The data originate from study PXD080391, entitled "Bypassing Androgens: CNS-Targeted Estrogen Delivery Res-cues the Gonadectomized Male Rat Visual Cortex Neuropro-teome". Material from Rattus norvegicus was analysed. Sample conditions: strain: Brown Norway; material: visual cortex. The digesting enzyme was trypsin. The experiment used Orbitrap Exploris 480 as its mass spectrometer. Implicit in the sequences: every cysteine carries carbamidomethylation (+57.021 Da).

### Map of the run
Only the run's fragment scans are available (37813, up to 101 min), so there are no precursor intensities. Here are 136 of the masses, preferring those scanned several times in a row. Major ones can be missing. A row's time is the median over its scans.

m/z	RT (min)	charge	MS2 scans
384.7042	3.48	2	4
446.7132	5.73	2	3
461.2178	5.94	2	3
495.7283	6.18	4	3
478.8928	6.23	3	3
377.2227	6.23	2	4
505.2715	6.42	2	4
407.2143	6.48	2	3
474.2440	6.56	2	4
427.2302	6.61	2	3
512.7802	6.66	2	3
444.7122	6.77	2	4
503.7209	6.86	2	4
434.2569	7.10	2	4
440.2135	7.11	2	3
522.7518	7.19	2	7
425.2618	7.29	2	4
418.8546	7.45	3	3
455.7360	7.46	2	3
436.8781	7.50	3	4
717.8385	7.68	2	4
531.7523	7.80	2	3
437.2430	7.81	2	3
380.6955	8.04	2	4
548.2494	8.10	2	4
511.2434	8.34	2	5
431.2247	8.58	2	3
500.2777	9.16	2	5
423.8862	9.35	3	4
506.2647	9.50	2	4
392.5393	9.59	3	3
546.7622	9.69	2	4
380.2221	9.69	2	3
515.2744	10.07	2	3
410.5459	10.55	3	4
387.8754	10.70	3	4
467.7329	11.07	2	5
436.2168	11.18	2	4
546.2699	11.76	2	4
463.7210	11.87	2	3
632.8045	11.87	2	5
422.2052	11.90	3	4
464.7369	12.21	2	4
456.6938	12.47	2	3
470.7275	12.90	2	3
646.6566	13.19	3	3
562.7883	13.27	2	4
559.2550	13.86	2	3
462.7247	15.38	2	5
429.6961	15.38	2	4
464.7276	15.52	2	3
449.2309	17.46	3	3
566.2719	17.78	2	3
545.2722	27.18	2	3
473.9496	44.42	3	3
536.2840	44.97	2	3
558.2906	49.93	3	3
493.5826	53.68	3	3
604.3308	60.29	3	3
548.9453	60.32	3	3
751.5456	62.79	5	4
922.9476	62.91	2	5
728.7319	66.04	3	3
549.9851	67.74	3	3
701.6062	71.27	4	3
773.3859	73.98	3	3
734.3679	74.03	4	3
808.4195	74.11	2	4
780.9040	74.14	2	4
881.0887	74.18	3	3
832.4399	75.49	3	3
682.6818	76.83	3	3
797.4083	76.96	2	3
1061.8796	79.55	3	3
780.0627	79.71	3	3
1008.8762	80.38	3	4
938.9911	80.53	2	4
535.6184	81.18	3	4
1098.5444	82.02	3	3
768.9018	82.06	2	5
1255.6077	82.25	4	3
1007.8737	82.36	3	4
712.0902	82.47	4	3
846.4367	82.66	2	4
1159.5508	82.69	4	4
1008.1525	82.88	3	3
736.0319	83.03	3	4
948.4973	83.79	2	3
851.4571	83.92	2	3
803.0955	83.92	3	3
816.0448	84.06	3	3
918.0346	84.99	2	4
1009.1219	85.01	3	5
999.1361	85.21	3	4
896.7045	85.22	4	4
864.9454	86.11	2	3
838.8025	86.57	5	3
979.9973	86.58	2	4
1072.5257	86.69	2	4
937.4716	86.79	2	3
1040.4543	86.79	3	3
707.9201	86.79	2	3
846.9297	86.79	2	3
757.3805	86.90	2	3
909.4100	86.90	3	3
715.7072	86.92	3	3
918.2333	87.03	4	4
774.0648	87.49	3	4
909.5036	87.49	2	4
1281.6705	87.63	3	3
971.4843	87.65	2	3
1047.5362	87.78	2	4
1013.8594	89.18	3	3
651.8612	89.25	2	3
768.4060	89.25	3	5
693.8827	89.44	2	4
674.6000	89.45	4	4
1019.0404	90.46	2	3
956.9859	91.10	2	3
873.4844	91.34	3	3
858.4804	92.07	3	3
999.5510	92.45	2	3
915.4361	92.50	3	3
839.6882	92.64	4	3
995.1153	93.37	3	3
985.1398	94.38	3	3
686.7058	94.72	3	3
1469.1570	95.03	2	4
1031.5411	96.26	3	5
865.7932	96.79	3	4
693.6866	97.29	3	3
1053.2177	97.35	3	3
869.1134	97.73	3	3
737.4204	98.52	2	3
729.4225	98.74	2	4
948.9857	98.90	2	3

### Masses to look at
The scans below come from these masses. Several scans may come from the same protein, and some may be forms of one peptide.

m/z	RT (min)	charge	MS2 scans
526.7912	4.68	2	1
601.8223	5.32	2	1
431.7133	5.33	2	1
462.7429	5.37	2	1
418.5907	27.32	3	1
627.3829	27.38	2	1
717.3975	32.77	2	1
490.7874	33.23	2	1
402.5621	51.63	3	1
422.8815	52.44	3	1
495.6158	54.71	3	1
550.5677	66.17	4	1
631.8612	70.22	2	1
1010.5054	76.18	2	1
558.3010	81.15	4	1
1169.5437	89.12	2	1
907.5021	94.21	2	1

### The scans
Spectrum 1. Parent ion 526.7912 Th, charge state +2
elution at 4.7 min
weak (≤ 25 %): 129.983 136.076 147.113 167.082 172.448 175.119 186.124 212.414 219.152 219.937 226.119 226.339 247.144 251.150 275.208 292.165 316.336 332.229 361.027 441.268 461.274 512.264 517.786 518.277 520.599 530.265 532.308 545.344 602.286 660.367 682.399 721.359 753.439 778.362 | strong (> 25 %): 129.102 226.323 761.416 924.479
Ion assignments:
ion	m/z
y1	147.113
y2	275.208
y3	332.229
y4	461.274
y5	532.308
y6	660.367
y7	761.416
y8	924.479
b2	292.165
y1-H2O	129.102
precursor-H2O++	517.786
precursor-NH3++	518.277
imm. Y	136.076
Sequences that fit:
- KYTQAEGKK (very strong, 99%)

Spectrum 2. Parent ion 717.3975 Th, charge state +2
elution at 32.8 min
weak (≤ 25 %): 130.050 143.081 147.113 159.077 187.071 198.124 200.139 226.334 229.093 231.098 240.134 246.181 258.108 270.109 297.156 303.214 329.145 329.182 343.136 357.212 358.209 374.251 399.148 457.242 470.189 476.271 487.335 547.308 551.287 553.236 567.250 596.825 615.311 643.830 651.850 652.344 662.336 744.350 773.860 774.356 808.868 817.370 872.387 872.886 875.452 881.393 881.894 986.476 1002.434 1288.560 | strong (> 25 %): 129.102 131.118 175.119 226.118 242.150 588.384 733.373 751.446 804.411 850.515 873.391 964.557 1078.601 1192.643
Ion assignments:
ion	m/z
y1	175.119
y2	303.214
y3	374.251
y4	487.335
y5	588.384
y6	751.446
y7	850.515
y8	964.557
y9	1078.601
y10	1192.643
y10++	596.825
b2	242.150
y11-H2O++	651.850
y11-NH3++	652.344
b5-NH3	567.250
internal-NNN	343.136
Sequences that fit:
- LQNNNVYTIAKR (very strong, 99%)
Probable co-eluting peptide: KAEGAGTEEEGTQKESEPQAAADATEVK [z=4] - y1 147.113, b2 200.139, y2 246.181, b3 329.182, b5 457.242, y4 476.271, y5 547.308, b7 615.311, y6 662.336, y7 733.373, b8 744.350, y8 804.411, b9 873.391, y9 875.452, b10 1002.434, b13 1288.560

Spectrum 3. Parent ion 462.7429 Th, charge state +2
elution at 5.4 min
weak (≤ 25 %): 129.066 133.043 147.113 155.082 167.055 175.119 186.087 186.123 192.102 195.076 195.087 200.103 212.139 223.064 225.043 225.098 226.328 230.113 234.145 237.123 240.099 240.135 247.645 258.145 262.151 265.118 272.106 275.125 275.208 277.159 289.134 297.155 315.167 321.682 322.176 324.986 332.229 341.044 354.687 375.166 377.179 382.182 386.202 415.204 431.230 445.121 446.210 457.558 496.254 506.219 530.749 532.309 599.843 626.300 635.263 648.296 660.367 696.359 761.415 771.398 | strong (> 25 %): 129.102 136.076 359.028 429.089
Relative to scan 1, this peptide measures about 128.10 Da lighter. The peaks in common include scan 1's y1, y2, y3, y5, y6 and y7.
Ion assignments:
ion	m/z
y1	147.113
y2	275.208
y3	332.229
y5	532.309
y6	660.367
y7	761.415
b2	265.118
y1-H2O	129.102
y5-NH3++	258.145
y6-H2O++	321.682
y6-NH3++	322.176
b3-H2O	375.166
a2	237.123
internal-EGK-H2O	297.155
internal-EGK	315.167
internal-AEGK	386.202
imm. Y	136.076
Sequences that fit:
- YTQAEGKK (very strong, 98%)

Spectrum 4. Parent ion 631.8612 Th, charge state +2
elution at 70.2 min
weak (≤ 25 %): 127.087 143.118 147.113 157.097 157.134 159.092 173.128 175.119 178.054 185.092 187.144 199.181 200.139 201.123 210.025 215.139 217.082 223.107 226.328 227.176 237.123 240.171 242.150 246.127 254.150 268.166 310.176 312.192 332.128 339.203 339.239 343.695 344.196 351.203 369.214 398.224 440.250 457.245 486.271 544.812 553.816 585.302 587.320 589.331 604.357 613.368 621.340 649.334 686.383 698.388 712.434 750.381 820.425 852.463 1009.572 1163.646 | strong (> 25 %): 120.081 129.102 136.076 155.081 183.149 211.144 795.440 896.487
Ion assignments:
ion	m/z
y1	147.113
y2	310.176
y3	457.245
y4	585.302
y5	698.388
y6	795.440
y6++	398.224
y7	896.487
y8	1009.572
y9++	553.816
y10	1163.646
b2	157.097
b3	254.150
y9-H2O++	544.812
a2	129.102
internal-GP-CO	127.087
internal-GP	155.081
internal-PI-CO	183.149
internal-IT-CO	187.144
internal-PI	211.144
internal-IT	215.139
internal-LQ	242.150
internal-GPI	268.166
internal-PIT	312.192
internal-PLQ	339.203
internal-GPIT	369.214
internal-TPLQ	440.250
internal-PLQF	486.271
internal-PLQFY	649.334
imm. F	120.081
imm. Y	136.076
Sequences that fit:
- VGPITPLQFYK (very strong, 99%)

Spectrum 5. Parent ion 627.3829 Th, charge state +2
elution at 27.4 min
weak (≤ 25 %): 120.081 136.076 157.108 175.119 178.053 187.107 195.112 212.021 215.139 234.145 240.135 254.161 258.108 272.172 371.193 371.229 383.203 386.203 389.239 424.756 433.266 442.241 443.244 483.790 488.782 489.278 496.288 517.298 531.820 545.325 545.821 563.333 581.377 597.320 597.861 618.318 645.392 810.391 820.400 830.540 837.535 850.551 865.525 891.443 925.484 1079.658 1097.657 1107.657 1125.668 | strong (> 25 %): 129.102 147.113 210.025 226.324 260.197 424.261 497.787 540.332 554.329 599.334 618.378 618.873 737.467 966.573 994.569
Ion assignments:
ion	m/z
y1	147.113
y2	260.197
y3	389.239
y4	517.298
y5	645.392
y9	1097.657
b2	254.161
b3	383.203
b4	496.288
b6	737.467
b7	865.525
b7++	433.266
b8	994.569
b8++	497.787
b9	1107.657
b9++	554.329
y1-H2O	129.102
y3-H2O	371.229
y9-H2O++	540.332
b7-H2O++	424.261
b7-NH3++	424.756
b8-H2O++	488.782
b8-NH3++	489.278
b9-H2O++	545.325
b9-NH3++	545.821
a7	837.535
a8	966.573
a9	1079.658
precursor-H2O++	618.378
precursor-NH3++	618.873
internal-QE	258.108
internal-QEI	371.193
internal-KQE	386.203
Sequences that fit:
- RPEILKQEIK (very strong, 99%)

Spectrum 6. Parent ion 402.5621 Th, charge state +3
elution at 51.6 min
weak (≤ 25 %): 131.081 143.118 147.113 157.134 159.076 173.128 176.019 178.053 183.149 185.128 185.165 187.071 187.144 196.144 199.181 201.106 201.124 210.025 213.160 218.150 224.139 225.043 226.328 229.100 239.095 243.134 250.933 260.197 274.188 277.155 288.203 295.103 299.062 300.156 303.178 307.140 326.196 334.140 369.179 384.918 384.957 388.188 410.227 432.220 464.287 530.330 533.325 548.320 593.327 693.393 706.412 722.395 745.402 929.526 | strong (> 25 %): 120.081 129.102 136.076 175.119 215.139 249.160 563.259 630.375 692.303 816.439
Ion assignments:
ion	m/z
y1	175.119
y2	274.188
y4	533.325
y5	630.375
y6	745.402
y7	816.439
y8	929.526
b2	277.155
a2	249.160
internal-LA-CO	157.134
internal-AD-CO	159.076
internal-LA	185.128
internal-AD	187.071
internal-PM-CO	201.106
internal-PM	229.100
internal-LAD	300.156
imm. Y	136.076
Sequences that fit:
- LYLADPMKVR (very strong, 99%)

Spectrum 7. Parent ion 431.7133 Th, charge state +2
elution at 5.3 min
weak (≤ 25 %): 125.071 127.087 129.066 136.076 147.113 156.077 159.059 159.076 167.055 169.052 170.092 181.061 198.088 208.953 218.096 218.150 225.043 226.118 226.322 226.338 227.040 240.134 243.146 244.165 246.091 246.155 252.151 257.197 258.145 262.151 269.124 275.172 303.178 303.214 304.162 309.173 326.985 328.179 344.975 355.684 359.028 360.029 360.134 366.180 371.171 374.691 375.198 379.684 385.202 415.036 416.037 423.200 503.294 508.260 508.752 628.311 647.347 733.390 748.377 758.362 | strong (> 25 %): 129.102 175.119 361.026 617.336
Ion assignments:
ion	m/z
y1	175.119
y2	304.162
y3	375.198
y4	503.294
y4++	252.151
y5	617.336
y5++	309.173
y6	748.377
y6++	374.691
b2	246.091
b3	360.134
y4-H2O++	243.146
y6-NH3++	366.180
a2	218.096
precursor-NH3++	423.200
Sequences that fit:
- NMNKAER (very strong, 99%)

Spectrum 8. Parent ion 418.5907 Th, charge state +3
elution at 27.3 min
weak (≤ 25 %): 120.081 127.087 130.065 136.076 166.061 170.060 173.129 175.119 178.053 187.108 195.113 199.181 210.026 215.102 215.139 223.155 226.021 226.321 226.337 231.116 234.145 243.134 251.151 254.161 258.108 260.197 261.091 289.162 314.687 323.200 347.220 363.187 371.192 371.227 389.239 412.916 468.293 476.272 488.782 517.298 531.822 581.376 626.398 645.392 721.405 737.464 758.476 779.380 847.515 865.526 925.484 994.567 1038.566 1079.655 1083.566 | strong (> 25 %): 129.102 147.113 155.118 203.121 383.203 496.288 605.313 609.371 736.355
Same neutral mass as scan 5, in a different charge state and at about the same time. The peaks in common include that scan's b6, b7, b8, y1, y2, y3, y4 and y5.
Ion assignments:
ion	m/z
y1	147.113
y2	260.197
y3	389.239
y4	517.298
y5	645.392
y5++	323.200
y6	758.476
b2	254.161
b3	383.203
b4	496.288
b5	609.371
b6	737.464
b7	865.526
b8	994.567
y1-H2O	129.102
y3-H2O	371.227
y5-NH3++	314.687
y9-H2O	1079.655
b7-H2O	847.515
b8-H2O++	488.782
a4	468.293
a5	581.376
precursor-NH3+++	412.916
internal-QEI	371.192
Sequences that fit:
- RPEILKQEIK (very strong, 99%)
Probable co-eluting peptide: VMELESK [z=2] - b2 231.116, y2 234.145, y3 363.187, y4 476.272, y5 605.313, y6 736.355

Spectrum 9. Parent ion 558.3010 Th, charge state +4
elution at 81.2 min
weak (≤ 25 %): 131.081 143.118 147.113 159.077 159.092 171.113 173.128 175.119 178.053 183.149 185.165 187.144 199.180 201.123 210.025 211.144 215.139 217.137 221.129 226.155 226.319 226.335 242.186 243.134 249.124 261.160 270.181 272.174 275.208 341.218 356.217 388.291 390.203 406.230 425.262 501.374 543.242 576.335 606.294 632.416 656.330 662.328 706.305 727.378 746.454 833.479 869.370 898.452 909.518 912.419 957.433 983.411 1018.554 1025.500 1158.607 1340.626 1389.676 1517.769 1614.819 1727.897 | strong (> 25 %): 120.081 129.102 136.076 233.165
Ion assignments:
ion	m/z
y1	147.113
y2	275.208
y3	388.291
y4	501.374
y5	632.416
y6	746.454
y7	909.518
y11	1389.676
y12	1517.769
y13	1614.819
y14	1727.897
b2	261.160
b3	390.203
b10	1158.607
y1-H2O	129.102
a2	233.165
internal-LP-CO	183.149
internal-LP	211.144
internal-LE-CO	215.139
internal-PK	226.155
internal-LK	242.186
internal-LE	243.134
internal-LEL	356.217
internal-PKDSD	543.242
internal-PKDSDY	706.305
imm. F	120.081
imm. Y	136.076
Sequences that fit:
- FLELLPKDSDYYNMLLKK (very strong, 99%)

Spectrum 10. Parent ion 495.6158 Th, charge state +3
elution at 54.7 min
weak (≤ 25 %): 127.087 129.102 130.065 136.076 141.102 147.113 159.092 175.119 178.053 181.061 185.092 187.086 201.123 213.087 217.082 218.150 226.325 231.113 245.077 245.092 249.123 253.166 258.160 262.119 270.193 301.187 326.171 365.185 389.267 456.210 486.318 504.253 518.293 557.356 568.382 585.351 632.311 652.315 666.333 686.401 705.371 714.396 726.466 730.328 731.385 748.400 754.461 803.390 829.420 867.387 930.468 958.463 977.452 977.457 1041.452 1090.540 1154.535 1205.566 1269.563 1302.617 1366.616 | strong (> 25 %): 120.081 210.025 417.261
Ion assignments:
ion	m/z
y1	175.119
y4	504.253
y5	632.311
y6	731.385
b6	568.382
b7	754.461
b3-H2O++	141.102
a7	726.466
imm. W	159.092
Sequences that fit:
- KLGLVGWVQNTNR (strong, 90%)
Probable co-eluting peptide: LRFPAEDEFPDLSSHNNHM(ox)AK [z=5] - y1 147.113, y2 218.150, b2 270.193, y3 365.185, b3 417.261, b5 585.351, b6 714.396, y6 730.328, b7 829.420, y7 867.387, b8 958.463, y9 1041.452, y10 1154.535, y11 1269.563, y12 1366.616

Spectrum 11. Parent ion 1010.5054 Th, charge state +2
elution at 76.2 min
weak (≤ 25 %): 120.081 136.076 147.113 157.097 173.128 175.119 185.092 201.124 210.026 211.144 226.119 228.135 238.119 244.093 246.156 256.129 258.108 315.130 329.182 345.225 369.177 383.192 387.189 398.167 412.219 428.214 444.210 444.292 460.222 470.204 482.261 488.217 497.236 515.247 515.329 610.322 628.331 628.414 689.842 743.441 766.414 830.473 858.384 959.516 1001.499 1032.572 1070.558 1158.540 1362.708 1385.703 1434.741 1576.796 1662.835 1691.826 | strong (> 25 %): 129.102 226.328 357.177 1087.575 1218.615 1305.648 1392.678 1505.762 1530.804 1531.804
Ion assignments:
ion	m/z
y1	175.119
y2	246.156
y3	345.225
y4	444.292
y5	515.329
y6	628.414
y7	743.441
y8	830.473
y9	959.516
y10	1087.575
y11	1218.615
y12	1305.648
y13	1392.678
y14	1505.762
y15	1576.796
y16	1691.826
b2	201.124
b3	329.182
b4	444.210
b5	515.247
b6	628.331
b5-H2O	497.236
b6-H2O	610.322
a2	173.128
precursor-H2O++	1001.499
internal-VQ	228.135
internal-QD	244.093
internal-QE	258.108
internal-QDA	315.130
internal-DALS	387.189
internal-QDAL	428.214
Sequences that fit:
- TVQDALSSMQESDIAVVAR (very strong, 99%)

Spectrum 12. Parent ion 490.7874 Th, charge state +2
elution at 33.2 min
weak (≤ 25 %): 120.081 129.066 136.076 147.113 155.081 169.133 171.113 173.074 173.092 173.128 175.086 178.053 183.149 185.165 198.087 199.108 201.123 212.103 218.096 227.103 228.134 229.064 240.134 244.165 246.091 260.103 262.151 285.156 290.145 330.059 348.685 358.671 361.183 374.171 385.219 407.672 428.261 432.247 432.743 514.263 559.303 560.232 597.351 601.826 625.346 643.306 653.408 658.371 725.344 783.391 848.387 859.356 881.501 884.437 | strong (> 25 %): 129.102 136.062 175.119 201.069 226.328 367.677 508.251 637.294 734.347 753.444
Ion assignments:
ion	m/z
y1	147.113
y4	597.351
y6	753.444
y7	881.501
b2	228.134
b3	285.156
y1-H2O	129.102
y7-NH3++	432.743
b5-NH3	514.263
imm. F	120.081
Sequences that fit:
- VQGVFFRK (strong, 90%)
Probable co-eluting peptide: MNPEFADR [z=2] - y1 175.119, b2 246.091, y2 290.145, y3 361.183, y4 508.251, y5 637.294, y6 734.347, y7 848.387

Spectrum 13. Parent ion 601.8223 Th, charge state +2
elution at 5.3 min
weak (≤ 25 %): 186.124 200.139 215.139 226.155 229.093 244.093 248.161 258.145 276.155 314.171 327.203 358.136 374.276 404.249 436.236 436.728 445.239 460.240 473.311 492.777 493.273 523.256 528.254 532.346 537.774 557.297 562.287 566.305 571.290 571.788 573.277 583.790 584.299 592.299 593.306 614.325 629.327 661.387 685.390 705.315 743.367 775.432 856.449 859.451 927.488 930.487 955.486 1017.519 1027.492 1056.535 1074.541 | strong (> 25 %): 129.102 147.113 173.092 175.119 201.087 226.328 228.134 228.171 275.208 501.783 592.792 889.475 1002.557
Ion assignments:
ion	m/z
y1	147.113
y2	276.155
y3	404.249
y4	532.346
y5	661.387
y6	775.432
y7	889.475
y7++	445.239
y8	1002.557
y8++	501.783
y9++	566.305
b2	201.087
b3	314.171
b8	927.488
b9	1056.535
y1-H2O	129.102
y2-H2O	258.145
y7-H2O++	436.236
y7-NH3++	436.728
y8-H2O++	492.777
y8-NH3++	493.273
y9-H2O++	557.297
a2	173.092
precursor-NH3++	593.306
internal-LN-CO	200.139
internal-LN	228.134
internal-NN	229.093
internal-NE	244.093
internal-NNE	358.136
Sequences that fit:
- AELNNEKKEK (very strong, 99%)

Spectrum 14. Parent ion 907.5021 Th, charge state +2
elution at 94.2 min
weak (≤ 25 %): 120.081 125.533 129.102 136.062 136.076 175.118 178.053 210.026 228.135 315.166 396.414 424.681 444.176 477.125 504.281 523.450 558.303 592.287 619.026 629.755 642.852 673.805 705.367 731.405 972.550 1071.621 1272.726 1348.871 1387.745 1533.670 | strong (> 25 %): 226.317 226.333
Ion assignments:
ion	m/z
y1	175.118
y4	504.281
y6	731.405
y8	972.550
y9	1071.621
b3	315.166
Sequences that fit:
- TVNLDSLVLQQVLESR (strong, 90%)

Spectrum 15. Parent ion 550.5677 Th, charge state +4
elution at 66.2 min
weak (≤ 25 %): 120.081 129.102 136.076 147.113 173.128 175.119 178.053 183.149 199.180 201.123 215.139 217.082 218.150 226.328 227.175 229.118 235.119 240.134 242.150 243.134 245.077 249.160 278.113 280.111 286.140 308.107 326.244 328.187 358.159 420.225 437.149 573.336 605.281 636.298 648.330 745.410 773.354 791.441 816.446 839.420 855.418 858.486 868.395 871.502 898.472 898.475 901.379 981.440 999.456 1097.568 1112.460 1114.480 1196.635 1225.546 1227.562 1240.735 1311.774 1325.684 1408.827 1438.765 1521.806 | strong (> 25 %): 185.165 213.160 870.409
Ion assignments:
ion	m/z
y1	147.113
y8	871.502
y12	1240.735
y13	1311.774
y14	1408.827
b2	278.113
y1-H2O	129.102
imm. Y	136.076
Sequences that fit:
- YNSLSILPAALGKPVRDVASK (strong, 90%)

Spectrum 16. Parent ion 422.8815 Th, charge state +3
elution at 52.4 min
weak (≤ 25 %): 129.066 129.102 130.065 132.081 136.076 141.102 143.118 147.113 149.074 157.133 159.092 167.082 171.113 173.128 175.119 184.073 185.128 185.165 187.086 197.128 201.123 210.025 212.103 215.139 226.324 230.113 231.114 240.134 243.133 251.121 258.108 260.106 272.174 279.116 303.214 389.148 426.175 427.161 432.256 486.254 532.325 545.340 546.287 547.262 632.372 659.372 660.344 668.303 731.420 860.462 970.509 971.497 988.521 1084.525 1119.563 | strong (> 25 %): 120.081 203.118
Ion assignments:
ion	m/z
y1	175.119
y2	303.214
y3	432.256
y4	545.340
y5	731.420
y6	860.462
y7	988.521
y8	1119.563
b2	279.116
y7-H2O	970.509
y7-NH3	971.497
y7-NH3++	486.254
a2	251.121
internal-LE-CO	215.139
internal-QE-CO	230.113
internal-LE	243.133
internal-QE	258.108
internal-MQ	260.106
internal-MQE	389.148
imm. F	120.081
imm. W	159.092
Sequences that fit:
- FMQEWLEKR (very strong, 99%)

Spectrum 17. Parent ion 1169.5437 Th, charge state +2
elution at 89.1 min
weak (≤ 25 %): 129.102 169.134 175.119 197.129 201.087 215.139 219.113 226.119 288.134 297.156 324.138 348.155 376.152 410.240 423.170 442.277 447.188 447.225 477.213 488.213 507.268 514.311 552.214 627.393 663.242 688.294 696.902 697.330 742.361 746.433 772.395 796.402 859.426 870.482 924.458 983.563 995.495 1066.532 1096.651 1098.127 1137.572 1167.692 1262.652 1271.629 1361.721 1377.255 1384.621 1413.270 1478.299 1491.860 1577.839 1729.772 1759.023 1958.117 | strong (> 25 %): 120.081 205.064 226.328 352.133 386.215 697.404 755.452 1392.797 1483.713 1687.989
Ion assignments:
ion	m/z
y1	175.119
y4	442.277
y7	772.395
y8	859.426
y13	1271.629
y15	1483.713
y15++	742.361
y17	1729.772
b3	348.155
b4-H2O	477.213
imm. F	120.081
Sequences that fit:
- EFAFLDMPDGGQGISSQDGPLR with an M+1 precursor (strong, 90%)

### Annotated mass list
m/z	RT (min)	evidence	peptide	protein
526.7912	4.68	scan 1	KYTQAEGKK	Acyp1
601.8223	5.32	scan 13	AELNNEKKEK	Ap2b1
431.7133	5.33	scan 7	NMNKAER	Blmh
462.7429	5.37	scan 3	YTQAEGKK	Acyp1
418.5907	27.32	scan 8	RPEILKQEIK	Ap2b1
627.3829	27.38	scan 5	RPEILKQEIK	Ap2b1
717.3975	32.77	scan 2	LQNNNVYTIAKR	Ap2b1
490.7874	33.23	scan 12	VQGVFFRK	Acyp1
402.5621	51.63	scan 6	LYLADPMKVR	Srp9
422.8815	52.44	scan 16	FMQEWLEKR	Acyp1
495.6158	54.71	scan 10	KLGLVGWVQNTNR	Acyp1
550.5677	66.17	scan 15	YNSLSILPAALGKPVRDVASK	Prxl2b
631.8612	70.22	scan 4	VGPITPLQFYK	Blmh
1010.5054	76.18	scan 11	TVQDALSSMQESDIAVVAR	Apoc3
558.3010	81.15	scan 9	FLELLPKDSDYYNMLLKK	Ap2b1
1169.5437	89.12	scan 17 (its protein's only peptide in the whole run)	EFAFLDMPDGGQGISSQDGPLR with an M+1 precursor	Gsdme (rests on one peptide)
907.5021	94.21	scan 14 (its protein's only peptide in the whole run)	TVNLDSLVLQQVLESR	Gsdme (rests on one peptide)

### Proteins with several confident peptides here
- Scans 1, 3, 10, 12 and 16: 5 peptides of acylphosphatase (Acyp1, A0A0G2K899). These scans cover residues 133-160 and 176-184 of its 214 residues.
- Scans 2, 5, 8, 9 and 13: 4 peptides of AP-2 complex subunit beta (Ap2b1, P62944). These scans cover residues 20-29, 266-283, 313-322 and 868-879 of its 937 residues.
- Scans 4 and 7: 2 peptides of Bleomycin hydrolase (Blmh, P70645). These scans cover residues 245-255 and 356-362 of its 454 residues.
- Scans 14 and 17: 2 peptides of Gasdermin E (Gsdme, F1MAG0). These scans cover residues 136-151 and 262-283 of its 513 residues.